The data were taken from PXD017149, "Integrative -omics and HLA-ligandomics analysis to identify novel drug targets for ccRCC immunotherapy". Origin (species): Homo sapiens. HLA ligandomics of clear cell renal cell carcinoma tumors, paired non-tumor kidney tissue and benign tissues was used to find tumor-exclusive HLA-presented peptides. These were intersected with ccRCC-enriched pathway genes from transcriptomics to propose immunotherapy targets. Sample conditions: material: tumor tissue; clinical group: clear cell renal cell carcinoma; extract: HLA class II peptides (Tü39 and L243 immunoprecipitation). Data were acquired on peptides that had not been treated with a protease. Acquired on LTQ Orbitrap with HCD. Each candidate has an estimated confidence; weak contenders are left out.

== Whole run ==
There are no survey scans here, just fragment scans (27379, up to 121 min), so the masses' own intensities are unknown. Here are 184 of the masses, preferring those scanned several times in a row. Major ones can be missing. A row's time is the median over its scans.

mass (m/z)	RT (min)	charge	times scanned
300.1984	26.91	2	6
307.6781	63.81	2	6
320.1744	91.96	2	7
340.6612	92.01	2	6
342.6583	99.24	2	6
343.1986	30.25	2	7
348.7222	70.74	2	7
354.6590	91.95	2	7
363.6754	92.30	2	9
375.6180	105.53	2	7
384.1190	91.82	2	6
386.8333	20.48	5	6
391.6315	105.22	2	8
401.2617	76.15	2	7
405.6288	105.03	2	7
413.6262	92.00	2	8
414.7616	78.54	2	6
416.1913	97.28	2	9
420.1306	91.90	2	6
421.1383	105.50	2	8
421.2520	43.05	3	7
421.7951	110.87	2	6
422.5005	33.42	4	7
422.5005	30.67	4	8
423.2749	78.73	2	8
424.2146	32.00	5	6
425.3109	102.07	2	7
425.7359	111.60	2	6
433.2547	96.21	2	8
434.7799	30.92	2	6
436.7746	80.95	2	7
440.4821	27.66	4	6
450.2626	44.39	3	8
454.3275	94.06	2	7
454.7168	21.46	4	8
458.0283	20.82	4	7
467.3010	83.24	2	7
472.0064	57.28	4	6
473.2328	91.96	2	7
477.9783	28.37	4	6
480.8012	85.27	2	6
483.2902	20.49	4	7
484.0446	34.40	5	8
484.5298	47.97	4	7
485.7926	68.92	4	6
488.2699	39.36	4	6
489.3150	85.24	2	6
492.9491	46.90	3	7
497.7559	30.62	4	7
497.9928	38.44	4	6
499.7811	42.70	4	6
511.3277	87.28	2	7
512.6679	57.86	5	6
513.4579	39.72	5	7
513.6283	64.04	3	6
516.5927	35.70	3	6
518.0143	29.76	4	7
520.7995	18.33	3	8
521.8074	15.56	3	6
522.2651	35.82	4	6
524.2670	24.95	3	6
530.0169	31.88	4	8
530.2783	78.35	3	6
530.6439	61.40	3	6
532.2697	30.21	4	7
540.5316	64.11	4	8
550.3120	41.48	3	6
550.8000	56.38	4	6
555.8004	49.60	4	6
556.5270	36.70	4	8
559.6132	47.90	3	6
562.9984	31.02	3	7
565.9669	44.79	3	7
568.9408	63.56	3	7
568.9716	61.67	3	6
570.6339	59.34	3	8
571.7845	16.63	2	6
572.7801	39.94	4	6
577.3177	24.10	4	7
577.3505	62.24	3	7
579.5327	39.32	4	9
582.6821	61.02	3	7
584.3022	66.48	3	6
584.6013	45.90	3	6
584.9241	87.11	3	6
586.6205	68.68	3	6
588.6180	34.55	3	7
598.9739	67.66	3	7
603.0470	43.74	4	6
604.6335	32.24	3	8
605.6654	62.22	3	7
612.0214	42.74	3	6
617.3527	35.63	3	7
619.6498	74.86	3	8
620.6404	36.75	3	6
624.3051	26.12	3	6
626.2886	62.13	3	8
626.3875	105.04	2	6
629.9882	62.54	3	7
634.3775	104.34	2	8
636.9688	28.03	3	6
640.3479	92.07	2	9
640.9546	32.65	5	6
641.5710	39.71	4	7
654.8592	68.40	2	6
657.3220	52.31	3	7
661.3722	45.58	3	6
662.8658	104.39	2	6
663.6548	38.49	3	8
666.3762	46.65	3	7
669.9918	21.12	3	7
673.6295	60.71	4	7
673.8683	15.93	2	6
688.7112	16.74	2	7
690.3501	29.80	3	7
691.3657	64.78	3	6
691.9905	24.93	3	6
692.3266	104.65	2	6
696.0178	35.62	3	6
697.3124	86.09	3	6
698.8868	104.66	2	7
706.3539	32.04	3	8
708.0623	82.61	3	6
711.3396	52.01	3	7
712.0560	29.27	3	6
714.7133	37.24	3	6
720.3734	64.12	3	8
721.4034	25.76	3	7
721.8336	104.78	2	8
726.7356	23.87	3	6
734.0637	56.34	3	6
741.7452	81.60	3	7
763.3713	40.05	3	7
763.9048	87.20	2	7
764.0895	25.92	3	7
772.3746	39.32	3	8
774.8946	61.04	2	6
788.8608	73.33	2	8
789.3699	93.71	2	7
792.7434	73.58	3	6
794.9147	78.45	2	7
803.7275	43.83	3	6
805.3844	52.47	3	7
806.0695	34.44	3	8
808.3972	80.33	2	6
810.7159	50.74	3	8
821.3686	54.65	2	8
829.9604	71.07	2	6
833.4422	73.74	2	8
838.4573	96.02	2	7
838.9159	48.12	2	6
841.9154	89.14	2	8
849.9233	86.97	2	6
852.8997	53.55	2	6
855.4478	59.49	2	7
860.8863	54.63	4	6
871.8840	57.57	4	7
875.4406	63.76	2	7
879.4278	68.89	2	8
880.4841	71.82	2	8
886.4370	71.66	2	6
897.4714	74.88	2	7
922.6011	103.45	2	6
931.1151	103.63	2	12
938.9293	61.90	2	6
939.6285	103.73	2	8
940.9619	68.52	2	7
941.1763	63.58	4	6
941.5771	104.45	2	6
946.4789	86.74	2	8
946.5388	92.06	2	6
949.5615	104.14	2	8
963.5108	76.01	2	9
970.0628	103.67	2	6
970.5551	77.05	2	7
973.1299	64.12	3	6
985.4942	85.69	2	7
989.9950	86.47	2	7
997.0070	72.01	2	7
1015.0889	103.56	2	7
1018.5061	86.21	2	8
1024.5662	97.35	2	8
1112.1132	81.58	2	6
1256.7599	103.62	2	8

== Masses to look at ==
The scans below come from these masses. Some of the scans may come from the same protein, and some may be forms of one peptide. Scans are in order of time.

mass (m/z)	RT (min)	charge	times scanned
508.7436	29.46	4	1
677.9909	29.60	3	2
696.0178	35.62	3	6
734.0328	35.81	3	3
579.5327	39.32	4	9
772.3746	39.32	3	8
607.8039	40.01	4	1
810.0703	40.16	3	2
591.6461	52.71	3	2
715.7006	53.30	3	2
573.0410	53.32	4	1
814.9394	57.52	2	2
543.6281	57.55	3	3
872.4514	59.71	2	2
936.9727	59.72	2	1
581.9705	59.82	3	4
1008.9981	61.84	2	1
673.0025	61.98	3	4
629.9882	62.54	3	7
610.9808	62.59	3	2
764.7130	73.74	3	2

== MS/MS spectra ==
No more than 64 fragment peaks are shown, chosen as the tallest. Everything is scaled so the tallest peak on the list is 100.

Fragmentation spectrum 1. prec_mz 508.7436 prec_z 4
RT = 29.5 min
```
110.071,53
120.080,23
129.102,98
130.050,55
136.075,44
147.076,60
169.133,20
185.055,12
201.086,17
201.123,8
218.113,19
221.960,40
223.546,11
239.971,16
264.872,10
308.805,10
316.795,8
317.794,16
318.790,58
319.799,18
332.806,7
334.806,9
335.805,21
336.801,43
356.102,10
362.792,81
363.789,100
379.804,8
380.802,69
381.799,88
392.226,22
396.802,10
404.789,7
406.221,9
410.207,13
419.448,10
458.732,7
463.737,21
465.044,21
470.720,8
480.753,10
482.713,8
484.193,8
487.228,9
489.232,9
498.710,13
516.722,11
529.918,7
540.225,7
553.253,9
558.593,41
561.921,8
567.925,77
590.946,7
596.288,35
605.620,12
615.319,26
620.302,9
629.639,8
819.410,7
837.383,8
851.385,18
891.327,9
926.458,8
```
Marked peaks: 147.076 [y(1)+ +Q]; 218.113 [y(2)+ +A]; 489.232 [y(8)++]; 487.228 [b(4)+]; 615.319 [b(5)+ +K]; 406.221 [b(7)++ +PV]; 926.458 [b(8)+ +D]; 463.737 [b(8)++]; 851.385 [b(14)++]; 567.925 [b(14)+++]; 605.620 [b(15)+++ +L]; 130.050 [y(1)-NH3+]; 201.086 [y(2)-NH3+]; 356.102 [int DCH]; 484.193 [int KDCH]; 110.071 [imm. H]; 136.075 [imm. Y]
Peptide call: DNTRKPVDEYKDCHLAQ
Chance of being right: 99%

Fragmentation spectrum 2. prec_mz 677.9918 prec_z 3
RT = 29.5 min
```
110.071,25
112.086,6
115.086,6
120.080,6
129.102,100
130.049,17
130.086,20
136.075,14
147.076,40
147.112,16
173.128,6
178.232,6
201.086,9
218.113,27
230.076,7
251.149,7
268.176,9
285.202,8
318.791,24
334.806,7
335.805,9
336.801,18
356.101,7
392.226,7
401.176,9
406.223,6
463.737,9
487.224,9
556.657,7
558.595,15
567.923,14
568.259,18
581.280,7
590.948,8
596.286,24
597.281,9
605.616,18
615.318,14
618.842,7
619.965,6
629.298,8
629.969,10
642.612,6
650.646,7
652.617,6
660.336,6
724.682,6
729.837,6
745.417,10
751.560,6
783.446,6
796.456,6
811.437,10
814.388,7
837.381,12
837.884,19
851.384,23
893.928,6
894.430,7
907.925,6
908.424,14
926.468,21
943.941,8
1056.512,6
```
The same neutral mass as scan 1, in a different charge state and at about the same time. Shared peaks include scan 1's b(4)+, b(5)+, b(7)++, b(8)+, b(8)++, b(14)++, y(1)+ and y(2)+.
Marked peaks: 147.076 [y(1)+ +Q]; 218.113 [y(2)+ +A]; 814.388 [y(7)+]; 230.076 [b(2)+ +DN]; 487.224 [b(4)+ +TR]; 615.318 [b(5)+ +K]; 811.437 [b(7)+ +PV]; 406.223 [b(7)++]; 926.468 [b(8)+ +D]; 463.737 [b(8)++]; 851.384 [b(14)++]; 907.925 [b(15)++ +L]; 130.049 [y(1)-NH3+]; 201.086 [y(2)-NH3+]; 783.446 [a(7)+]; 356.101 [int DCH]; 110.071 [imm. H]; 112.086 [imm. R-NH3]; 136.075 [imm. Y]
Peptide call: DNTRKPVDEYKDCHLAQ
Chance of being right: 99%

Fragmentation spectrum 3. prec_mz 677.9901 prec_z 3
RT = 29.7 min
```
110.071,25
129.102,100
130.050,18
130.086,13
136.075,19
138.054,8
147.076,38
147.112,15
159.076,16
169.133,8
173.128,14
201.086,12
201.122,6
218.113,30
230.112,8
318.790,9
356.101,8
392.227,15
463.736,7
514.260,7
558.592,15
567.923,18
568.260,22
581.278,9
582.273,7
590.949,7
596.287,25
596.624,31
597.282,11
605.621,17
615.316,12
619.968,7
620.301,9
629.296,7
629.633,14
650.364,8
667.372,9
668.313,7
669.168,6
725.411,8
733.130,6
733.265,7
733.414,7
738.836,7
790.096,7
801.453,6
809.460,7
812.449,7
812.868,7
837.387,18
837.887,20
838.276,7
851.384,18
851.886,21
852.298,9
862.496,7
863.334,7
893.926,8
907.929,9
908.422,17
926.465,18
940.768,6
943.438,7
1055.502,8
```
The same neutral mass as scan 1, at another charge and at about the same time. Recurring here: scan 1's b(5)+, b(8)+, b(8)++, b(14)++, y(1)+ and y(2)+.
Marked peaks: 147.076 [y(1)+ +Q]; 218.113 [y(2)+ +A]; 615.316 [b(5)+]; 926.465 [b(8)+ +PVD]; 463.736 [b(8)++]; 1055.502 [b(9)+ +E]; 851.384 [b(14)++]; 907.929 [b(15)++ +L]; 943.438 [b(16)++ +A]; 130.050 [y(1)-NH3+]; 201.086 [y(2)-NH3+]; 356.101 [int DCH]; 110.071 [imm. H]; 136.075 [imm. Y]; 851.886 [b(14)++ isotope]
Peptide call: DNTRKPVDEYKDCHLAQ
Chance of being right: 90%

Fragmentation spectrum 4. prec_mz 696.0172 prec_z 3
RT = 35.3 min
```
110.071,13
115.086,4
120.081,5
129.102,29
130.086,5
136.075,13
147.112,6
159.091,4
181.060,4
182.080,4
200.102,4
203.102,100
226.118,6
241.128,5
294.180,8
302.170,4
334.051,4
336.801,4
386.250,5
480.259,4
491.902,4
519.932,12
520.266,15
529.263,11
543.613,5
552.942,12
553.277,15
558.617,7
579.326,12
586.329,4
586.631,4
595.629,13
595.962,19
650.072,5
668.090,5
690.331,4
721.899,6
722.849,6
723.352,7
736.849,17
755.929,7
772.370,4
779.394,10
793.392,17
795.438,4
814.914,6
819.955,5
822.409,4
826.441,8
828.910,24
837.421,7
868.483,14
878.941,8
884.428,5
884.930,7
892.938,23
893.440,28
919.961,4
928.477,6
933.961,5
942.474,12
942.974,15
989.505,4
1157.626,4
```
Marked peaks: 203.102 [y(2)+ +PS]; 302.170 [y(3)+ +V]; 386.250 [b(3)+ +TRK]; 826.441 [b(7)+]; 989.505 [b(8)+ +Y]; 736.849 [b(12)++]; 793.392 [b(13)++ +L]; 828.910 [b(14)++ +A]; 892.938 [b(15)++ +Q]; 942.474 [b(16)++ +V]; 241.128 [b(2)-NH3+]; 884.428 [b(15)-NH3++]; 933.961 [b(16)-NH3++]; 200.102 [int AQ]; 110.071 [imm. H]; 136.075 [imm. Y]; 884.930 [b(15)-NH3++ isotope]; 893.440 [b(15)++ isotope]; 942.974 [b(16)++ isotope]
Peptide call: TRKPVDEYKDCHLAQVPS
Chance of being right: 90%

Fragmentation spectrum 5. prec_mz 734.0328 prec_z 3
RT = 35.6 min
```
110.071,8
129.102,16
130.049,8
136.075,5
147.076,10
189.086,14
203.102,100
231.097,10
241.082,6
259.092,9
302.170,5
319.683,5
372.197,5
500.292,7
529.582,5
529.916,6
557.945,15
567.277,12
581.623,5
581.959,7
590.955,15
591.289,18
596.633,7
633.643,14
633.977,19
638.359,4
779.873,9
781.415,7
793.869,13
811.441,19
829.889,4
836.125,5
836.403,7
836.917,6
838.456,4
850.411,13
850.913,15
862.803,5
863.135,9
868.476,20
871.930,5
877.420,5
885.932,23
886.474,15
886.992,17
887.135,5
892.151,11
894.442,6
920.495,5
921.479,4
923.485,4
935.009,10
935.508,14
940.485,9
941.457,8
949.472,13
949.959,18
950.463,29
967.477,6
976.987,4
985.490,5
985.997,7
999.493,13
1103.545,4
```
Against scan 4, this peptide measures about 114.05 Da heavier. Shared peaks include scan 4's y(2)+ and y(3)+. Moved by the same mass, divided by the ion's charge: scan 4's b(3)+ to 500.292 (b(4)+ here), b(7)+ to 940.485 (b(8)+ here), b(8)+ to 1103.545 (b(9)+ here), b(12)++ to 793.869 (b(13)++ here), b(13)++ to 850.411 (b(14)++ here).
Marked peaks: 203.102 [y(2)+ +PS]; 302.170 [y(3)+ +V]; 372.197 [b(3)+ +NTR]; 500.292 [b(4)+ +K]; 811.441 [b(7)+ +PVD]; 940.485 [b(8)+ +E]; 1103.545 [b(9)+ +Y]; 793.869 [b(13)++]; 850.411 [b(14)++ +L]; 885.932 [b(15)++ +A]; 949.959 [b(16)++ +Q]; 999.493 [b(17)++ +V]; 836.403 [y(8)-H2O+]; 877.420 [b(15)-NH3++]; 110.071 [imm. H]; 136.075 [imm. Y]; 850.913 [b(14)++ isotope]; 950.463 [b(16)++ isotope]
Peptide call: NTRKPVDEYKDCHLAQVPS
Chance of being right: 99%

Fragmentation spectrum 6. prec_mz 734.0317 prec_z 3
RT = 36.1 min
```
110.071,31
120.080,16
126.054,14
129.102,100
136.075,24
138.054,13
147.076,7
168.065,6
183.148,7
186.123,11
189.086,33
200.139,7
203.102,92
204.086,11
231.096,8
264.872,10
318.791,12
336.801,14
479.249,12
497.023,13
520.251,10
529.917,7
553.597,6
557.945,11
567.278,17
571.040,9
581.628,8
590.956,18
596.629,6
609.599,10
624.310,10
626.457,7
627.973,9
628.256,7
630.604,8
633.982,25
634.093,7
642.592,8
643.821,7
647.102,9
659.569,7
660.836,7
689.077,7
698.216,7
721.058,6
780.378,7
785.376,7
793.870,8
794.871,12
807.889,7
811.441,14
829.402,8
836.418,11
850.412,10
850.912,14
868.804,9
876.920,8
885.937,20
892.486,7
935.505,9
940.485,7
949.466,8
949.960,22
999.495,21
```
The same precursor as scan 5. Recurring here: scan 5's b(7)+, b(8)+, b(13)++, b(14)++, b(15)++, b(16)++, b(17)++ and y(2)+.
Marked peaks: 203.102 [y(2)+ +PS]; 811.441 [b(7)+]; 940.485 [b(8)+ +E]; 793.870 [b(13)++]; 850.412 [b(14)++ +L]; 885.937 [b(15)++ +A]; 949.960 [b(16)++ +Q]; 999.495 [b(17)++ +V]; 876.920 [b(15)-H2O++]; 110.071 [imm. H]; 136.075 [imm. Y]; 850.912 [b(14)++ isotope]
Peptide call: NTRKPVDEYKDCHLAQVPS
Chance of being right: 90%

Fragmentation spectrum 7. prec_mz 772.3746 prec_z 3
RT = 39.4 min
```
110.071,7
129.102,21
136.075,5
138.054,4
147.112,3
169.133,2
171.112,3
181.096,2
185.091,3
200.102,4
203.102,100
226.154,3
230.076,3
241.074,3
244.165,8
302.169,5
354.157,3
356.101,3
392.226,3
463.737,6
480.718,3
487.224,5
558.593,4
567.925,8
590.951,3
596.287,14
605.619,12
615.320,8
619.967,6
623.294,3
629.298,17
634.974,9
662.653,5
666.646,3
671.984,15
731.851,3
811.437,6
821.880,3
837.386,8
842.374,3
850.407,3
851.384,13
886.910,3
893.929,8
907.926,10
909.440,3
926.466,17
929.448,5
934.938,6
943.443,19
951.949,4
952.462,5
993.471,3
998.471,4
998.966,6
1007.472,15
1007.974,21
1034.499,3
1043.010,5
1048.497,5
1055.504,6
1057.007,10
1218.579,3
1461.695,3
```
Relative to scan 5, this peptide measures about 115.03 Da heavier. The peaks in common include that scan's y(2)+ and y(3)+. Moved by the same mass: that scan's b(3)+ to 487.224 (b(4)+ here), b(4)+ to 615.320 (b(5)+ here), b(7)+ to 926.466 (b(8)+ here), b(8)+ to 1055.504 (b(9)+ here), b(9)+ to 1218.579 (b(10)+ here).
Marked peaks: 203.102 [y(2)+ +PS]; 302.169 [y(3)+ +V]; 230.076 [b(2)+ +DN]; 487.224 [b(4)+ +TR]; 615.320 [b(5)+ +K]; 811.437 [b(7)+ +PV]; 926.466 [b(8)+ +D]; 463.737 [b(8)++]; 1055.504 [b(9)+ +E]; 1218.579 [b(10)+ +Y]; 1461.695 [b(12)+ +KD]; 851.384 [b(14)++ +CH]; 907.926 [b(15)++ +L]; 943.443 [b(16)++ +A]; 1007.472 [b(17)++ +Q]; 1057.007 [b(18)++ +V]; 185.091 [y(2)-H2O+]; 837.386 [y(8)-NH3+]; 909.440 [b(8)-NH3+]; 842.374 [b(14)-H2O++]; 934.938 [b(16)-NH3++]; 998.471 [b(17)-H2O++]; 998.966 [b(17)-NH3++]; 1048.497 [b(18)-NH3++]; 200.102 [int AQ]; 226.154 [int KP]; 241.074 [int CH]; 354.157 [int CHL]; 356.101 [int DCH]; 110.071 [imm. H]; 136.075 [imm. Y]; 1007.974 [b(17)++ isotope]
Peptide call: DNTRKPVDEYKDCHLAQVPS
Chance of being right: 99%

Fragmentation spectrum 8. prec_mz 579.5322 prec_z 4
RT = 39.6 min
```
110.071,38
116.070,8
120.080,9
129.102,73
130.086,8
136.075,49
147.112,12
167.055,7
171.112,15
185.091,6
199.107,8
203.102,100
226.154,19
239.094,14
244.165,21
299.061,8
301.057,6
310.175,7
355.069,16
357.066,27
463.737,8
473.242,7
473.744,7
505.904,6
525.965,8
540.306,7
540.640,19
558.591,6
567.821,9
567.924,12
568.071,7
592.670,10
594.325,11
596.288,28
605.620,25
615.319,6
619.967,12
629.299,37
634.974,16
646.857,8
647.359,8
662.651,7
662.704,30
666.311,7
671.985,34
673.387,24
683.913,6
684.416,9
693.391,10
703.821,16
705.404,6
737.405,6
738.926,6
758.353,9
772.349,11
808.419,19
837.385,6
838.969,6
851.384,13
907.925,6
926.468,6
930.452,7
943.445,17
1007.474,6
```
Same neutral mass as scan 7, at another charge and at about the same time. Shared peaks include scan 7's b(5)+, b(8)+, b(8)++, b(14)++, b(15)++, b(16)++, b(17)++ and y(2)+.
Marked peaks: 203.102 [y(2)+ +PS]; 615.319 [b(5)+]; 926.468 [b(8)+ +PVD]; 463.737 [b(8)++]; 851.384 [b(14)++]; 567.924 [b(14)+++]; 907.925 [b(15)++ +L]; 605.620 [b(15)+++]; 943.445 [b(16)++ +A]; 629.299 [b(16)+++]; 1007.474 [b(17)++ +Q]; 671.985 [b(17)+++]; 185.091 [y(2)-H2O+]; 837.385 [y(8)-NH3+]; 110.071 [imm. H]; 136.075 [imm. Y]
Peptide call: DNTRKPVDEYKDCHLAQVPS
Chance of being right: 90%

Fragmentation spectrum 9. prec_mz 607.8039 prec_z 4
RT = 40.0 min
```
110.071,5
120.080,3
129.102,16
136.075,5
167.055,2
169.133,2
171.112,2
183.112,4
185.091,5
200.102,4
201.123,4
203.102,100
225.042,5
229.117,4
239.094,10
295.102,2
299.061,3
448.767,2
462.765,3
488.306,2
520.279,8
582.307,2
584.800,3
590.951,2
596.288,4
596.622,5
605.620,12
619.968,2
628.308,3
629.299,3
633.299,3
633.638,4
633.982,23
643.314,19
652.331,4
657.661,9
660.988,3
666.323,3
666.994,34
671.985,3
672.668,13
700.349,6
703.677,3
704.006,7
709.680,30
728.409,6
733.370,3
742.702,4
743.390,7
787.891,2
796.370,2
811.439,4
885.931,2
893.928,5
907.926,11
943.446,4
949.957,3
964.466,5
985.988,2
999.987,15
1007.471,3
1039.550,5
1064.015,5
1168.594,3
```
Against scan 7, this peptide measures about 113.08 Da heavier. The peaks in common include scan 7's y(2)+. Shifted by that mass, divided by the ion's charge: that scan's b(5)+ to 728.409 (b(6)+ here), b(8)+ to 1039.550 (b(9)+ here), b(8)++ to 520.279 (b(9)++ here), b(9)+ to 1168.594 (b(10)+ here), b(14)++ to 907.926 (b(15)++ here).
Marked peaks: 203.102 [y(2)+ +PS]; 229.117 [b(2)+ +LD]; 728.409 [b(6)+]; 462.765 [b(8)++ +PV]; 1039.550 [b(9)+ +D]; 520.279 [b(9)++]; 1168.594 [b(10)+ +E]; 584.800 [b(10)++]; 787.891 [b(13)++ +YKD]; 907.926 [b(15)++ +CH]; 605.620 [b(15)+++]; 964.466 [b(16)++ +L]; 643.314 [b(16)+++]; 999.987 [b(17)++ +A]; 666.994 [b(17)+++]; 1064.015 [b(18)++ +Q]; 709.680 [b(18)+++]; 742.702 [b(19)+++ +V]; 185.091 [y(2)-H2O+]; 201.123 [a(2)+]; 200.102 [int AQ]; 110.071 [imm. H]; 136.075 [imm. Y]
Peptide call: LDNTRKPVDEYKDCHLAQVPS
Chance of being right: 99%

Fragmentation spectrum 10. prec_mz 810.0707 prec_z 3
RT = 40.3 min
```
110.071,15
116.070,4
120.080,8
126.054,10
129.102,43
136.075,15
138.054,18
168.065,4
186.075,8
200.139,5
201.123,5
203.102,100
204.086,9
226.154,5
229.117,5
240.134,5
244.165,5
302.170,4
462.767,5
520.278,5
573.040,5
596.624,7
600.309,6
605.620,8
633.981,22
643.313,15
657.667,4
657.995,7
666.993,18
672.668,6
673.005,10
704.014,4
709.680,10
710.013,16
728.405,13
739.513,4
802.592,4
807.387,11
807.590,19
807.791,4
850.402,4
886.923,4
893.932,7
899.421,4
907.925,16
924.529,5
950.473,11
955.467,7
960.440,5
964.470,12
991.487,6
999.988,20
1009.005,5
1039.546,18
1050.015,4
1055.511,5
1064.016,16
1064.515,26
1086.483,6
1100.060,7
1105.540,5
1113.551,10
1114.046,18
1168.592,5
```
The same neutral mass as scan 9, in a different charge state and at about the same time. Recurring here: scan 9's b(9)+, b(9)++, b(10)+, b(15)++, b(16)++, b(17)++, b(18)++ and y(2)+.
Marked peaks: 203.102 [y(2)+ +PS]; 302.170 [y(3)+ +V]; 229.117 [b(2)+ +LD]; 600.309 [b(5)+ +NTR]; 728.405 [b(6)+ +K]; 924.529 [b(8)+ +PV]; 462.767 [b(8)++]; 1039.546 [b(9)+ +D]; 520.278 [b(9)++]; 1168.592 [b(10)+ +E]; 907.925 [b(15)++]; 964.470 [b(16)++ +L]; 999.988 [b(17)++ +A]; 1064.016 [b(18)++ +Q]; 1113.551 [b(19)++ +V]; 899.421 [b(15)-NH3++]; 955.467 [b(16)-H2O++]; 1055.511 [b(18)-NH3++]; 201.123 [a(2)+]; 226.154 [int KP]; 110.071 [imm. H]; 136.075 [imm. Y]; 1064.515 [b(18)++ isotope]; 1114.046 [b(19)++ isotope]
Peptide call: LDNTRKPVDEYKDCHLAQVPS
Chance of being right: 99%

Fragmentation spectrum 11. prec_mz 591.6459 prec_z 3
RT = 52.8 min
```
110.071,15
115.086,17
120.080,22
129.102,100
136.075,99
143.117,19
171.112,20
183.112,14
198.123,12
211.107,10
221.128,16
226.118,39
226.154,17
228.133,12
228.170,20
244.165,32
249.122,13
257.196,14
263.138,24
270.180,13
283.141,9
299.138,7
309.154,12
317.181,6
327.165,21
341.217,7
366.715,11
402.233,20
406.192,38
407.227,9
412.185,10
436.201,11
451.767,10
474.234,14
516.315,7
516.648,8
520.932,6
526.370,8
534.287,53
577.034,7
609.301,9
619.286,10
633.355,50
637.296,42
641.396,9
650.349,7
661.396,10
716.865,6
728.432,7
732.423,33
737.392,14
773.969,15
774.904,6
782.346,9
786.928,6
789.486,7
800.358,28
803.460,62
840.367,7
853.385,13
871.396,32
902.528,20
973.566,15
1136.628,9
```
Marked peaks: 406.192 [y(4)+]; 534.287 [y(5)+ +K]; 633.355 [y(6)+ +V]; 317.181 [y(6)++]; 732.423 [y(7)+ +V]; 366.715 [y(7)++]; 803.460 [y(8)+ +A]; 402.233 [y(8)++]; 902.528 [y(9)+ +V]; 451.767 [y(9)++]; 973.566 [y(10)+ +A]; 1136.628 [y(11)+ +Y]; 650.349 [y(12)++ +Y]; 226.118 [b(2)+ +PQ]; 327.165 [b(3)+ +T]; 474.234 [b(4)+ +F]; 637.296 [b(5)+ +Y]; 800.358 [b(6)+ +Y]; 871.396 [b(7)+ +A]; 309.154 [b(3)-H2O+]; 619.286 [b(5)-H2O+]; 782.346 [b(6)-H2O+]; 853.385 [b(7)-H2O+]; 198.123 [a(2)+]; 609.301 [a(5)+]; 143.117 [int AV-CO]; 171.112 [int AV]; 221.128 [int TF-CO]; 228.170 [int VK]; 249.122 [int TF]; 257.196 [int KK]; 270.180 [int VAV]; 341.217 [int AVAV]; 412.185 [int TFY]; 120.080 [imm. F]; 136.075 [imm. Y]
Peptide call: PQTFYYAVAVVKKDSG
Chance of being right: 99%

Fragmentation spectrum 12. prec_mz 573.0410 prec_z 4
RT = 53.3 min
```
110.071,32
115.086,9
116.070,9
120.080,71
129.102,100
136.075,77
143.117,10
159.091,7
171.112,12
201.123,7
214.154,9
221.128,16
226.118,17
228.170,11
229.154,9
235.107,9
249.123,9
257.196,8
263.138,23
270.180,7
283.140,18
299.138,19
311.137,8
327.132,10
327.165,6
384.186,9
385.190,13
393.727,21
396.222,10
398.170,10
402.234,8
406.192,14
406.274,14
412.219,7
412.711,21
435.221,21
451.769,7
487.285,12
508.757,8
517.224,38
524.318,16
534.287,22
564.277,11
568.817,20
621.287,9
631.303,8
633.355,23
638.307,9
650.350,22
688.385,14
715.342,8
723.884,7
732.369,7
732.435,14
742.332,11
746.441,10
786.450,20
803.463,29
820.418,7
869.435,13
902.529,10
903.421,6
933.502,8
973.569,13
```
Relative to scan 11, this peptide measures about 516.22 Da heavier. The peaks in common include scan 11's y(5)+, y(6)+, y(8)+, y(8)++, y(9)+, y(9)++, y(10)+ and y(12)++. Moved by the same mass: that scan's b(2)+ to 742.332 (b(7)+ here).
Marked peaks: 406.192 [y(4)+]; 534.287 [y(5)+ +K]; 633.355 [y(6)+ +V]; 803.463 [y(8)+ +AV]; 402.234 [y(8)++]; 902.529 [y(9)+ +V]; 451.769 [y(9)++]; 973.569 [y(10)+ +A]; 487.285 [y(10)++]; 568.817 [y(11)++ +Y]; 650.350 [y(12)++ +Y]; 723.884 [y(13)++ +F]; 517.224 [b(5)+]; 742.332 [b(7)+ +PQ]; 384.186 [b(4)-H2O+]; 869.435 [b(16)-H2O++]; 143.117 [int AV-CO]; 171.112 [int AV]; 221.128 [int TF-CO]; 226.118 [int PQ]; 228.170 [int VK]; 235.107 [int YA]; 249.123 [int TF]; 257.196 [int KK]; 270.180 [int VAV]; 299.138 [int YY-CO]; 311.137 [int FY]; 327.132 [int YY]; 327.165 [int PQT]; 398.170 [int YYA]; 120.080 [imm. F]; 136.075 [imm. Y]
Peptide call: GSKEDPQTFYYAVAVVKKDSG
Chance of being right: 99%
Probably mixed in: KDDYVKALPGQLKPF (3+), giving 263.138 [y(2)+]; 621.287 [b(5)+]; 786.450 [y(7)+]; 820.418 [b(7)+]; 933.502 [b(8)+]

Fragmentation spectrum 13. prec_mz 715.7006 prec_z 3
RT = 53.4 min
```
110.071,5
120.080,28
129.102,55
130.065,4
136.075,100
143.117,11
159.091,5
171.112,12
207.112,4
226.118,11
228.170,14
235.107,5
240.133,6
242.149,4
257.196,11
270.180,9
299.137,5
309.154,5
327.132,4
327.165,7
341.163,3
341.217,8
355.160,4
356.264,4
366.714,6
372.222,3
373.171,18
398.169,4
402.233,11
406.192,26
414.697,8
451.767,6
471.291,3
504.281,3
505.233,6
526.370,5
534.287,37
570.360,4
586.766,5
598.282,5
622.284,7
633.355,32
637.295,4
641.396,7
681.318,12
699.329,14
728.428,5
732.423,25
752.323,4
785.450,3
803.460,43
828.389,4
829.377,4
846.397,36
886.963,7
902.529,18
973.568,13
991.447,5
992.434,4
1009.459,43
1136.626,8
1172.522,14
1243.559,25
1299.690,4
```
Compared with scan 12, this peptide measures about 144.05 Da lighter. The peaks in common include scan 12's y(4)+, y(5)+, y(6)+, y(8)+, y(8)++, y(9)+, y(9)++ and y(10)+. Shifted by that mass: that scan's b(5)+ to 373.171 (b(3)+ here), b(7)+ to 598.282 (b(5)+ here).
Marked peaks: 406.192 [y(4)+]; 534.287 [y(5)+ +K]; 633.355 [y(6)+ +V]; 732.423 [y(7)+ +V]; 366.714 [y(7)++]; 803.460 [y(8)+ +A]; 402.233 [y(8)++]; 902.529 [y(9)+ +V]; 451.767 [y(9)++]; 973.568 [y(10)+ +A]; 1136.626 [y(11)+ +Y]; 1299.690 [y(12)+ +Y]; 886.963 [y(16)++]; 373.171 [b(3)+ +KED]; 598.282 [b(5)+ +PQ]; 699.329 [b(6)+ +T]; 846.397 [b(7)+ +F]; 1009.459 [b(8)+ +Y]; 505.233 [b(8)++]; 1172.522 [b(9)+ +Y]; 586.766 [b(9)++]; 1243.559 [b(10)+ +A]; 622.284 [b(10)++]; 785.450 [y(8)-H2O+]; 240.133 [b(2)-H2O+]; 355.160 [b(3)-H2O+]; 681.318 [b(6)-H2O+]; 341.163 [b(6)-H2O++]; 828.389 [b(7)-H2O+]; 829.377 [b(7)-NH3+]; 414.697 [b(7)-H2O++]; 991.447 [b(8)-H2O+]; 992.434 [b(8)-NH3+]; 143.117 [int AV-CO]; 171.112 [int AV]; 207.112 [int YA-CO]; 226.118 [int PQ]; 228.170 [int VK]; 235.107 [int YA]; 242.149 [int AVA]; 257.196 [int KK]; 270.180 [int VAV]; 299.137 [int YY-CO]; 309.154 [int PQT-H2O]; 327.132 [int YY]; 327.165 [int PQT]; 341.217 [int AVAV]; 356.264 [int VKK]; 372.222 [int KKD]; 398.169 [int YYA]; 471.291 [int VKKD]; 637.295 [int PQTFY]; 120.080 [imm. F]; 136.075 [imm. Y]
Peptide call: KEDPQTFYYAVAVVKKDSG
Chance of being right: 99%

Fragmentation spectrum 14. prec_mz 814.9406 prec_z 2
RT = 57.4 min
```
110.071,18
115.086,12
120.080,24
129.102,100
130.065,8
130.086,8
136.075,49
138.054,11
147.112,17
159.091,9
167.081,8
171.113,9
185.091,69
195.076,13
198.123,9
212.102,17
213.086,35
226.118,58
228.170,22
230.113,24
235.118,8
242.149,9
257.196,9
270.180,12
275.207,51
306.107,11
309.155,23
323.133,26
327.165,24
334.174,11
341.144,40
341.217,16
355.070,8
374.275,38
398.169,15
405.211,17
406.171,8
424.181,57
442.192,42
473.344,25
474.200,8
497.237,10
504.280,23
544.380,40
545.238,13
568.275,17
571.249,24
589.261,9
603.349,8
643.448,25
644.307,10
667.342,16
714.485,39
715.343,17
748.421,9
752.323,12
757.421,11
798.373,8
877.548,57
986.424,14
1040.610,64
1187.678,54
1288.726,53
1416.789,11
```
Marked peaks: 147.112 [y(1)+ +K]; 275.207 [y(2)+ +K]; 374.275 [y(3)+ +V]; 473.344 [y(4)+ +V]; 544.380 [y(5)+ +A]; 643.448 [y(6)+ +V]; 714.485 [y(7)+ +A]; 877.548 [y(8)+ +Y]; 1040.610 [y(9)+ +Y]; 1187.678 [y(10)+ +F]; 1288.726 [y(11)+ +T]; 1416.789 [y(12)+ +Q]; 757.421 [y(13)++ +P]; 213.086 [b(2)+ +DP]; 341.144 [b(3)+ +Q]; 442.192 [b(4)+ +T]; 589.261 [b(5)+ +F]; 752.323 [b(6)+ +Y]; 986.424 [b(8)+ +YA]; 129.102 [y(1)-H2O+]; 130.086 [y(1)-NH3+]; 257.196 [y(2)-H2O+]; 748.421 [y(13)-H2O++]; 195.076 [b(2)-H2O+]; 323.133 [b(3)-H2O+]; 424.181 [b(4)-H2O+]; 571.249 [b(5)-H2O+]; 185.091 [a(2)+]; 171.113 [int AV]; 198.123 [int PQ-CO]; 212.102 [int QT-H2O]; 226.118 [int PQ]; 228.170 [int VK]; 230.113 [int QT]; 242.149 [int AVA]; 270.180 [int VAV]; 309.155 [int PQT-H2O]; 327.165 [int PQT]; 334.174 [int YAV]; 341.217 [int AVAV]; 398.169 [int YYA]; 405.211 [int YAVA]; 474.200 [int FYY]; 497.237 [int YYAV]; 545.238 [int FYYA]; 120.080 [imm. F]; 136.075 [imm. Y]
Peptide call: DPQTFYYAVAVVKK
Chance of being right: 99%

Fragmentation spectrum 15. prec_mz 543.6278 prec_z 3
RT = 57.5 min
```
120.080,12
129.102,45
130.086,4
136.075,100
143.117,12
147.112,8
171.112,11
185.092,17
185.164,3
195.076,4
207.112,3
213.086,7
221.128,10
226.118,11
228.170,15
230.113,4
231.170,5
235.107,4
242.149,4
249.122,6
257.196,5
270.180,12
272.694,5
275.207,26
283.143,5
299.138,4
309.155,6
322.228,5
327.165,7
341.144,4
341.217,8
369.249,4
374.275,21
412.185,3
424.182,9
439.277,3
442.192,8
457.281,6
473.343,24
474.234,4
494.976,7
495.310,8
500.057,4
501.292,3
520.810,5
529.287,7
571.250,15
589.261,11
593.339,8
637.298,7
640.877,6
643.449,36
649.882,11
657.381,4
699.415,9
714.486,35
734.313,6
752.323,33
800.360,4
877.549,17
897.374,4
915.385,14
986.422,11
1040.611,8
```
Same neutral mass as scan 14, at another charge and at about the same time. The peaks in common include that scan's y(1)+, y(2)+, y(3)+, y(4)+, y(6)+, y(7)+, y(8)+ and y(9)+.
Marked peaks: 147.112 [y(1)+ +K]; 275.207 [y(2)+ +K]; 374.275 [y(3)+ +V]; 473.343 [y(4)+ +V]; 272.694 [y(5)++ +A]; 643.449 [y(6)+ +V]; 322.228 [y(6)++]; 714.486 [y(7)+ +A]; 877.549 [y(8)+ +Y]; 439.277 [y(8)++]; 1040.611 [y(9)+ +Y]; 520.810 [y(9)++]; 213.086 [b(2)+ +DP]; 341.144 [b(3)+ +Q]; 442.192 [b(4)+ +T]; 589.261 [b(5)+ +F]; 752.323 [b(6)+ +Y]; 915.385 [b(7)+ +Y]; 986.422 [b(8)+ +A]; 129.102 [y(1)-H2O+]; 130.086 [y(1)-NH3+]; 257.196 [y(2)-H2O+]; 195.076 [b(2)-H2O+]; 424.182 [b(4)-H2O+]; 571.250 [b(5)-H2O+]; 734.313 [b(6)-H2O+]; 897.374 [b(7)-H2O+]; 185.092 [a(2)+]; 143.117 [int AV-CO]; 171.112 [int AV]; 207.112 [int YA-CO]; 221.128 [int TF-CO]; 226.118 [int PQ]; 228.170 [int VK]; 230.113 [int QT]; 235.107 [int YA]; 242.149 [int AVA]; 249.122 [int TF]; 270.180 [int VAV]; 309.155 [int PQT-H2O]; 327.165 [int PQT]; 341.217 [int AVAV]; 369.249 [int VAVV]; 412.185 [int TFY]; 474.234 [int PQTF]; 637.298 [int PQTFY]; 800.360 [int PQTFYY]; 120.080 [imm. F]; 136.075 [imm. Y]
Peptide call: DPQTFYYAVAVVKK
Chance of being right: 98%

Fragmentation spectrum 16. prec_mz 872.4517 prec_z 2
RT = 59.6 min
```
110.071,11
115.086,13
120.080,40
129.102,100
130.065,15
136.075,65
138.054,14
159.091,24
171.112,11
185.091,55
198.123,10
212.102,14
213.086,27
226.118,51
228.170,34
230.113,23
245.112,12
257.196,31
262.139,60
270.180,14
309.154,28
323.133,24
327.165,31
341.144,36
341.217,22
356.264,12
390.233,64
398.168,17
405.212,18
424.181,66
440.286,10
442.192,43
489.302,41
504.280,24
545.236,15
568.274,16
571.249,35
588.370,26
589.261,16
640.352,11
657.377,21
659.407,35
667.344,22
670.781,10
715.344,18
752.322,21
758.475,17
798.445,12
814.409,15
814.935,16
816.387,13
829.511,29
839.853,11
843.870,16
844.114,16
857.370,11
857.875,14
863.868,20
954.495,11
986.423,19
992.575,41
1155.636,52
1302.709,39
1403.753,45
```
Compared with scan 14, the neutral mass is about 115.02 Da heavier. Shared peaks include scan 14's b(2)+, b(3)+, b(4)+, b(5)+, b(6)+ and b(8)+. Shifted by that mass: that scan's y(1)+ to 262.139 (y(2)+ here), y(2)+ to 390.233 (y(3)+ here), y(3)+ to 489.302 (y(4)+ here), y(4)+ to 588.370 (y(5)+ here), y(5)+ to 659.407 (y(6)+ here).
Marked peaks: 262.139 [y(2)+ +KD]; 390.233 [y(3)+ +K]; 489.302 [y(4)+ +V]; 588.370 [y(5)+ +V]; 659.407 [y(6)+ +A]; 758.475 [y(7)+ +V]; 829.511 [y(8)+ +A]; 992.575 [y(9)+ +Y]; 1155.636 [y(10)+ +Y]; 1302.709 [y(11)+ +F]; 1403.753 [y(12)+ +T]; 814.935 [y(14)++ +PQ]; 213.086 [b(2)+ +DP]; 341.144 [b(3)+ +Q]; 442.192 [b(4)+ +T]; 589.261 [b(5)+ +F]; 752.322 [b(6)+ +Y]; 986.423 [b(8)+ +YA]; 245.112 [y(2)-NH3+]; 323.133 [b(3)-H2O+]; 424.181 [b(4)-H2O+]; 571.249 [b(5)-H2O+]; 185.091 [a(2)+]; 171.112 [int AV]; 198.123 [int PQ-CO]; 212.102 [int QT-H2O]; 226.118 [int PQ]; 228.170 [int VK]; 230.113 [int QT]; 257.196 [int KK]; 270.180 [int VAV]; 309.154 [int PQT-H2O]; 327.165 [int PQT]; 341.217 [int AVAV]; 356.264 [int VKK]; 398.168 [int YYA]; 405.212 [int YAVA]; 545.236 [int FYYA]; 120.080 [imm. F]; 136.075 [imm. Y]
Peptide call: DPQTFYYAVAVVKKD
Chance of being right: 99%

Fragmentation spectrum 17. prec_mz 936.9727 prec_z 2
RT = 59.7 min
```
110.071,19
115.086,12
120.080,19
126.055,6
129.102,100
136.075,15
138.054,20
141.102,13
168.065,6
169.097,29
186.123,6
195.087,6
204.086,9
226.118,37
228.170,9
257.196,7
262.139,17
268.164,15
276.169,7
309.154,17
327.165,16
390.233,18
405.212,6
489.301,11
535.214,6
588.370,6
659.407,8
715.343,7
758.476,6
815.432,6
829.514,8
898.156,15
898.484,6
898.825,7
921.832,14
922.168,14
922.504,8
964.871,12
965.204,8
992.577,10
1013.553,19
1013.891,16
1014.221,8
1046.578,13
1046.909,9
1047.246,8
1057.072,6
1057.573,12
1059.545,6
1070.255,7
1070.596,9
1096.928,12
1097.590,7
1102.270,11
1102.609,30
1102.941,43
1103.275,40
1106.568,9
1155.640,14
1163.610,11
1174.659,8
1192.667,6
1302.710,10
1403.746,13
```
Against scan 16, the neutral mass is about 129.04 Da heavier. Recurring here: that scan's y(5)+, y(6)+, y(7)+, y(8)+, y(9)+, y(10)+, y(11)+ and y(12)+.
Marked peaks: 262.139 [y(2)+ +KD]; 390.233 [y(3)+ +K]; 489.301 [y(4)+ +V]; 588.370 [y(5)+ +V]; 659.407 [y(6)+ +A]; 758.476 [y(7)+ +V]; 829.514 [y(8)+ +A]; 992.577 [y(9)+ +Y]; 1155.640 [y(10)+ +Y]; 1302.710 [y(11)+ +F]; 1403.746 [y(12)+ +T]; 120.080 [imm. F]; 136.075 [imm. Y]
Peptide call: EDPQTFYYAVAVVKKD
Chance of being right: 99%

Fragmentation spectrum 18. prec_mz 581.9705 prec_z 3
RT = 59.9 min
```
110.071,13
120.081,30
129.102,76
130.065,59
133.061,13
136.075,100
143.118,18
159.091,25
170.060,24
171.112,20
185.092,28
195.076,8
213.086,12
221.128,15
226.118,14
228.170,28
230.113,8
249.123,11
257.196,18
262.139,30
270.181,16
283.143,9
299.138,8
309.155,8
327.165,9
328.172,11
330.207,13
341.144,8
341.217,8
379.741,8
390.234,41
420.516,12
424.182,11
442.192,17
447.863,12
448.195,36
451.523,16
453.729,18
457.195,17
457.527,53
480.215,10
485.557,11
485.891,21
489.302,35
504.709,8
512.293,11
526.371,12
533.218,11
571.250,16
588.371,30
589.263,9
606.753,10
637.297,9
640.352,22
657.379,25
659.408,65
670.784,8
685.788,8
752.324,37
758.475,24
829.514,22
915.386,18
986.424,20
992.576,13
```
The same neutral mass as scan 16, at another charge and at about the same time. Recurring here: that scan's y(2)+, y(3)+, y(4)+, y(5)+, y(6)+, y(7)+, y(8)+ and y(9)+.
Marked peaks: 262.139 [y(2)+ +KD]; 390.234 [y(3)+ +K]; 489.302 [y(4)+ +V]; 588.371 [y(5)+ +V]; 659.408 [y(6)+ +A]; 330.207 [y(6)++]; 758.475 [y(7)+ +V]; 379.741 [y(7)++]; 829.514 [y(8)+ +A]; 992.576 [y(9)+ +Y]; 213.086 [b(2)+ +DP]; 341.144 [b(3)+ +Q]; 442.192 [b(4)+ +T]; 589.263 [b(5)+ +F]; 752.324 [b(6)+ +Y]; 915.386 [b(7)+ +Y]; 986.424 [b(8)+ +A]; 195.076 [b(2)-H2O+]; 424.182 [b(4)-H2O+]; 571.250 [b(5)-H2O+]; 185.092 [a(2)+]; 143.118 [int AV-CO]; 171.112 [int AV]; 221.128 [int TF-CO]; 226.118 [int PQ]; 228.170 [int VK]; 230.113 [int QT]; 249.123 [int TF]; 257.196 [int KK]; 270.181 [int VAV]; 309.155 [int PQT-H2O]; 327.165 [int PQT]; 341.217 [int AVAV]; 637.297 [int PQTFY]; 120.081 [imm. F]; 136.075 [imm. Y]
Peptide call: DPQTFYYAVAVVKKD
Chance of being right: 98%

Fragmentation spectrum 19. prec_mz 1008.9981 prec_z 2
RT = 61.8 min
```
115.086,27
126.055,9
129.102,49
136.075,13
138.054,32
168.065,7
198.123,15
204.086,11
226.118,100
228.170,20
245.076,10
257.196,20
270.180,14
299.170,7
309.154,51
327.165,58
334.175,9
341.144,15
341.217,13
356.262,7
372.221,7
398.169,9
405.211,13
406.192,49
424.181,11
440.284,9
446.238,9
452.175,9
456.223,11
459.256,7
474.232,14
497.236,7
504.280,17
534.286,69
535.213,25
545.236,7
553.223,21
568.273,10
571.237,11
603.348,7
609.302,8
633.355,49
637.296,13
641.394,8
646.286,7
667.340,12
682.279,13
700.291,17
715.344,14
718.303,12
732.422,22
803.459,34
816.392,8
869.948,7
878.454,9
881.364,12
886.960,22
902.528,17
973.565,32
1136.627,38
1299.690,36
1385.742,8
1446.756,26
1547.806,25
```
Relative to scan 13, this peptide measures about 128.10 Da lighter. Shared peaks include that scan's y(6)+, y(7)+, y(8)+, y(9)+, y(10)+, y(11)+, y(12)+ and y(16)++. Moved by the same mass: that scan's b(3)+ to 245.076 (b(2)+ here), b(6)+ to 571.237 (b(5)+ here), b(7)+ to 718.303 (b(6)+ here), b(8)+ to 881.364 (b(7)+ here).
Marked peaks: 406.192 [y(4)+]; 534.286 [y(5)+ +K]; 633.355 [y(6)+ +V]; 732.422 [y(7)+ +V]; 803.459 [y(8)+ +A]; 902.528 [y(9)+ +V]; 973.565 [y(10)+ +A]; 1136.627 [y(11)+ +Y]; 1299.690 [y(12)+ +Y]; 1446.756 [y(13)+ +F]; 1547.806 [y(14)+ +T]; 886.960 [y(16)++ +PQ]; 245.076 [b(2)+ +ED]; 571.237 [b(5)+ +PQT]; 718.303 [b(6)+ +F]; 881.364 [b(7)+ +Y]; 878.454 [y(16)-NH3++]; 452.175 [b(4)-H2O+]; 553.223 [b(5)-H2O+]; 700.291 [b(6)-H2O+]; 198.123 [int PQ-CO]; 226.118 [int PQ]; 228.170 [int VK]; 257.196 [int KK]; 270.180 [int VAV]; 309.154 [int PQT-H2O]; 327.165 [int PQT]; 334.175 [int YAV]; 341.144 [int DPQ]; 341.217 [int AVAV]; 356.262 [int VKK]; 372.221 [int KKD]; 398.169 [int YYA]; 405.211 [int YAVA]; 459.256 [int KKDS]; 474.232 [int PQTF]; 497.236 [int YYAV]; 545.236 [int FYYA]; 637.296 [int PQTFY]; 136.075 [imm. Y]
Peptide call: EDPQTFYYAVAVVKKDSG
Chance of being right: 99%

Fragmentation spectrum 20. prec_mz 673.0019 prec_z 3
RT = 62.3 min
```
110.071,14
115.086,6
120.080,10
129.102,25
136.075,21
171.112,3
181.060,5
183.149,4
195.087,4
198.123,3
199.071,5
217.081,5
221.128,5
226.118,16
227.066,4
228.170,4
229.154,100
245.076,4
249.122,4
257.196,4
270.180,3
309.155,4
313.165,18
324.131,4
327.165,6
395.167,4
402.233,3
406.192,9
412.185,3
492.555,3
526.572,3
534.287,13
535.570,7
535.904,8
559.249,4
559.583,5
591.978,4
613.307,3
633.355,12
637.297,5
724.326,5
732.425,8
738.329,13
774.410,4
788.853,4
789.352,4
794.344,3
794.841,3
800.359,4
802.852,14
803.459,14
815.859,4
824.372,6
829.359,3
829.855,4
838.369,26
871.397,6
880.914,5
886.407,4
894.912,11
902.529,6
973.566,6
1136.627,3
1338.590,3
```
The same neutral mass as scan 19, at another charge and at about the same time. Recurring here: scan 19's y(4)+, y(5)+, y(6)+, y(7)+, y(8)+, y(9)+, y(10)+ and y(11)+.
Marked peaks: 406.192 [y(4)+]; 534.287 [y(5)+ +K]; 633.355 [y(6)+ +V]; 732.425 [y(7)+ +V]; 803.459 [y(8)+ +A]; 402.233 [y(8)++]; 902.529 [y(9)+ +V]; 973.566 [y(10)+ +A]; 1136.627 [y(11)+ +Y]; 774.410 [y(14)++ +TFY]; 245.076 [b(2)+ +ED]; 195.087 [y(4)-NH3++]; 227.066 [b(2)-H2O+]; 217.081 [a(2)+]; 270.180 [int VAV]; 309.155 [int PQT-H2O]; 327.165 [int PQT]; 412.185 [int TFY]; 637.297 [int PQTFY]; 800.359 [int PQTFYY]; 120.080 [imm. F]; 136.075 [imm. Y]
Peptide call: EDPQTFYYAVAVVKKDSG
Chance of being right: 99%

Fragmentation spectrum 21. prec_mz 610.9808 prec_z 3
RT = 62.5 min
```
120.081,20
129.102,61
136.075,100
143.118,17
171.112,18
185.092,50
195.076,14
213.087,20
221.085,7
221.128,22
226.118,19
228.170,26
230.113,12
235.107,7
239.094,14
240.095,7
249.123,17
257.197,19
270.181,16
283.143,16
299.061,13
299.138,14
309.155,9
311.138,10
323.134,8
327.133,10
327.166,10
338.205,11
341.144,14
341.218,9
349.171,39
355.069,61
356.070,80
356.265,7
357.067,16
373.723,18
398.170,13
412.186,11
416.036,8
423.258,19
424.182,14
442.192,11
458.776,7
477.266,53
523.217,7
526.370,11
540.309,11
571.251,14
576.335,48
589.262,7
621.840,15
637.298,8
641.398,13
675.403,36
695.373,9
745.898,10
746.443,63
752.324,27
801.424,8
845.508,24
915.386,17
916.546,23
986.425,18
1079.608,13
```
Relative to scan 18, this peptide measures about 87.03 Da heavier. Shared peaks include scan 18's b(2)+, b(3)+, b(4)+, b(5)+, b(6)+, b(7)+ and b(8)+. Shifted by that mass: that scan's y(2)+ to 349.171 (y(3)+ here), y(3)+ to 477.266 (y(4)+ here), y(4)+ to 576.335 (y(5)+ here), y(5)+ to 675.403 (y(6)+ here), y(6)+ to 746.443 (y(7)+ here).
Marked peaks: 349.171 [y(3)+ +KDS]; 477.266 [y(4)+ +K]; 576.335 [y(5)+ +V]; 675.403 [y(6)+ +V]; 338.205 [y(6)++]; 746.443 [y(7)+ +A]; 373.723 [y(7)++]; 845.508 [y(8)+ +V]; 423.258 [y(8)++]; 916.546 [y(9)+ +A]; 458.776 [y(9)++]; 1079.608 [y(10)+ +Y]; 540.309 [y(10)++]; 621.840 [y(11)++ +Y]; 695.373 [y(12)++ +F]; 745.898 [y(13)++ +T]; 213.087 [b(2)+ +DP]; 341.144 [b(3)+ +Q]; 442.192 [b(4)+ +T]; 589.262 [b(5)+ +F]; 752.324 [b(6)+ +Y]; 915.386 [b(7)+ +Y]; 986.425 [b(8)+ +A]; 195.076 [b(2)-H2O+]; 323.134 [b(3)-H2O+]; 424.182 [b(4)-H2O+]; 571.251 [b(5)-H2O+]; 185.092 [a(2)+]; 143.118 [int AV-CO]; 171.112 [int AV]; 221.128 [int TF-CO]; 226.118 [int PQ]; 228.170 [int VK]; 230.113 [int QT]; 235.107 [int YA]; 249.123 [int TF]; 257.197 [int KK]; 270.181 [int VAV]; 283.143 [int FY-CO]; 299.138 [int YY-CO]; 309.155 [int PQT-H2O]; 311.138 [int FY]; 327.133 [int YY]; 327.166 [int PQT]; 341.218 [int AVAV]; 356.265 [int VKK]; 398.170 [int YYA]; 412.186 [int TFY]; 637.298 [int PQTFY]; 120.081 [imm. F]; 136.075 [imm. Y]
Peptide call: DPQTFYYAVAVVKKDS
Chance of being right: 99%

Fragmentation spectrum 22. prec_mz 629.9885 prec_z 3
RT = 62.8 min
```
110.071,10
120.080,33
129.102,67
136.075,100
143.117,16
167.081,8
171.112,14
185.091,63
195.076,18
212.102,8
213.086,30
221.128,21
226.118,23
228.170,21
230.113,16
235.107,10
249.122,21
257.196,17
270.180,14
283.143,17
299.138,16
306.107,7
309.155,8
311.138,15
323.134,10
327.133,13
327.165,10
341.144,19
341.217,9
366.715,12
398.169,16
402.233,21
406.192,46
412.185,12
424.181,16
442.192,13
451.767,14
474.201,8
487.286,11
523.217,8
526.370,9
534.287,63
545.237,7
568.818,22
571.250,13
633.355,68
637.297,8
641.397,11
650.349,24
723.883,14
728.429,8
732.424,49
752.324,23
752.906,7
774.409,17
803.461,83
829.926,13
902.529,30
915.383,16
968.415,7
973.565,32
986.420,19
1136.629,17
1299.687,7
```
Compared with scan 21, the neutral mass is about 57.02 Da heavier. Recurring here: scan 21's b(2)+, b(3)+, b(4)+, b(6)+, b(7)+ and b(8)+. Moved by the same mass, divided by the ion's charge: that scan's y(3)+ to 406.192 (y(4)+ here), y(4)+ to 534.287 (y(5)+ here), y(5)+ to 633.355 (y(6)+ here), y(6)+ to 732.424 (y(7)+ here), y(6)++ to 366.715 (y(7)++ here).
Marked peaks: 406.192 [y(4)+]; 534.287 [y(5)+ +K]; 633.355 [y(6)+ +V]; 732.424 [y(7)+ +V]; 366.715 [y(7)++]; 803.461 [y(8)+ +A]; 402.233 [y(8)++]; 902.529 [y(9)+ +V]; 451.767 [y(9)++]; 973.565 [y(10)+ +A]; 487.286 [y(10)++]; 1136.629 [y(11)+ +Y]; 568.818 [y(11)++]; 1299.687 [y(12)+ +Y]; 650.349 [y(12)++]; 723.883 [y(13)++ +F]; 774.409 [y(14)++ +T]; 213.086 [b(2)+ +DP]; 341.144 [b(3)+ +Q]; 442.192 [b(4)+ +T]; 752.324 [b(6)+ +FY]; 915.383 [b(7)+ +Y]; 986.420 [b(8)+ +A]; 829.926 [y(15)-NH3++]; 195.076 [b(2)-H2O+]; 323.134 [b(3)-H2O+]; 424.181 [b(4)-H2O+]; 571.250 [b(5)-H2O+]; 968.415 [b(8)-H2O+]; 185.091 [a(2)+]; 143.117 [int AV-CO]; 171.112 [int AV]; 212.102 [int QT-H2O]; 221.128 [int TF-CO]; 226.118 [int PQ]; 228.170 [int VK]; 230.113 [int QT]; 235.107 [int YA]; 249.122 [int TF]; 257.196 [int KK]; 270.180 [int VAV]; 283.143 [int FY-CO]; 299.138 [int YY-CO]; 309.155 [int PQT-H2O]; 311.138 [int FY]; 327.133 [int YY]; 327.165 [int PQT]; 341.217 [int AVAV]; 398.169 [int YYA]; 412.185 [int TFY]; 474.201 [int FYY]; 545.237 [int FYYA]; 637.297 [int PQTFY]; 120.080 [imm. F]; 136.075 [imm. Y]
Peptide call: DPQTFYYAVAVVKKDSG
Chance of being right: 99%

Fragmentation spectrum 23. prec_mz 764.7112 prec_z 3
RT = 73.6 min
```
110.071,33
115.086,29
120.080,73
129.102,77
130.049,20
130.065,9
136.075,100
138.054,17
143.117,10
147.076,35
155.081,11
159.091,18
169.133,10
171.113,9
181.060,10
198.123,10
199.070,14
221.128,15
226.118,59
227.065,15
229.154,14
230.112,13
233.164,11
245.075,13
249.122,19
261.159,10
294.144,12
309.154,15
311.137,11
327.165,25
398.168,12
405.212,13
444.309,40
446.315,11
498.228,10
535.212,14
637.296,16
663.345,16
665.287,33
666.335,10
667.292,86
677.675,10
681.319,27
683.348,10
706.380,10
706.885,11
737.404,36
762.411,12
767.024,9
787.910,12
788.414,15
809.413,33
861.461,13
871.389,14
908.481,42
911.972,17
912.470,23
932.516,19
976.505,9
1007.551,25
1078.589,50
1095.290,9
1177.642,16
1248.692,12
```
Compared with scan 20, the neutral mass is about 275.13 Da heavier. Shared peaks include scan 20's b(2)+. Moved by the same mass: that scan's y(4)+ to 681.319 (y(6)+ here), y(5)+ to 809.413 (y(7)+ here), y(6)+ to 908.481 (y(8)+ here), y(7)+ to 1007.551 (y(9)+ here), y(8)+ to 1078.589 (y(10)+ here).
Marked peaks: 147.076 [y(1)+ +Q]; 294.144 [y(2)+ +F]; 681.319 [y(6)+]; 809.413 [y(7)+ +K]; 405.212 [y(7)++]; 908.481 [y(8)+ +V]; 1007.551 [y(9)+ +V]; 1078.589 [y(10)+ +A]; 1177.642 [y(11)+ +V]; 1248.692 [y(12)+ +A]; 706.380 [y(13)++ +Y]; 787.910 [y(14)++ +Y]; 911.972 [y(16)++ +TF]; 683.348 [y(18)+++ +PQ]; 245.075 [b(2)+ +ED]; 130.049 [y(1)-NH3+]; 535.212 [y(5)-H2O+]; 227.065 [b(2)-H2O+]; 309.154 [int PQT-H2O]; 327.165 [int PQT]; 398.168 [int YYA]; 637.296 [int PQTFY]; 120.080 [imm. F]; 136.075 [imm. Y]; 706.885 [y(13)++ isotope]; 788.414 [y(14)++ isotope]; 912.470 [y(16)++ isotope]
Peptide call: EDPQTFYYAVAVVKKDSGFQ
Chance of being right: 99%

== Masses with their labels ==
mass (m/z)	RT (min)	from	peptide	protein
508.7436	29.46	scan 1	DNTRKPVDEYKDCHLAQ	TF
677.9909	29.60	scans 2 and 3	DNTRKPVDEYKDCHLAQ	TF
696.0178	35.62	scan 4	TRKPVDEYKDCHLAQVPS	TF
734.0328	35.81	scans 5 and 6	NTRKPVDEYKDCHLAQVPS	TF
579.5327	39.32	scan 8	DNTRKPVDEYKDCHLAQVPS	TF
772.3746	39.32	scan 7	DNTRKPVDEYKDCHLAQVPS	TF
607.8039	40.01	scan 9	LDNTRKPVDEYKDCHLAQVPS	TF
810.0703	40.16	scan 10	LDNTRKPVDEYKDCHLAQVPS	TF
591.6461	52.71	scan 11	PQTFYYAVAVVKKDSG	TF
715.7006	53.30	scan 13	KEDPQTFYYAVAVVKKDSG	TF
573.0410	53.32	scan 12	GSKEDPQTFYYAVAVVKKDSG	TF
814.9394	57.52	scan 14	DPQTFYYAVAVVKK	TF
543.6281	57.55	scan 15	DPQTFYYAVAVVKK	TF
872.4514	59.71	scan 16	DPQTFYYAVAVVKKD	TF
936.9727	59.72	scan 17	EDPQTFYYAVAVVKKD	TF
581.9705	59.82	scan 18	DPQTFYYAVAVVKKD	TF
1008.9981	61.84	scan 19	EDPQTFYYAVAVVKKDSG	TF
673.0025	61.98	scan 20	EDPQTFYYAVAVVKKDSG	TF
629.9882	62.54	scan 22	DPQTFYYAVAVVKKDSG	TF
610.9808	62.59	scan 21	DPQTFYYAVAVVKKDS	TF
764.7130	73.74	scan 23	EDPQTFYYAVAVVKKDSGFQ	TF

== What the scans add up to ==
- Scans 1, 2, 3, 4, 5, 6, 7, 8, 9, 10, 11, 12, 13, 14, 15, 16, 17, 18, 19, 20, 21, 22 and 23: 15 peptides of Serotransferrin (TF, P02787). These scans cover residues 105-127 and 247-267 of its 698 residues.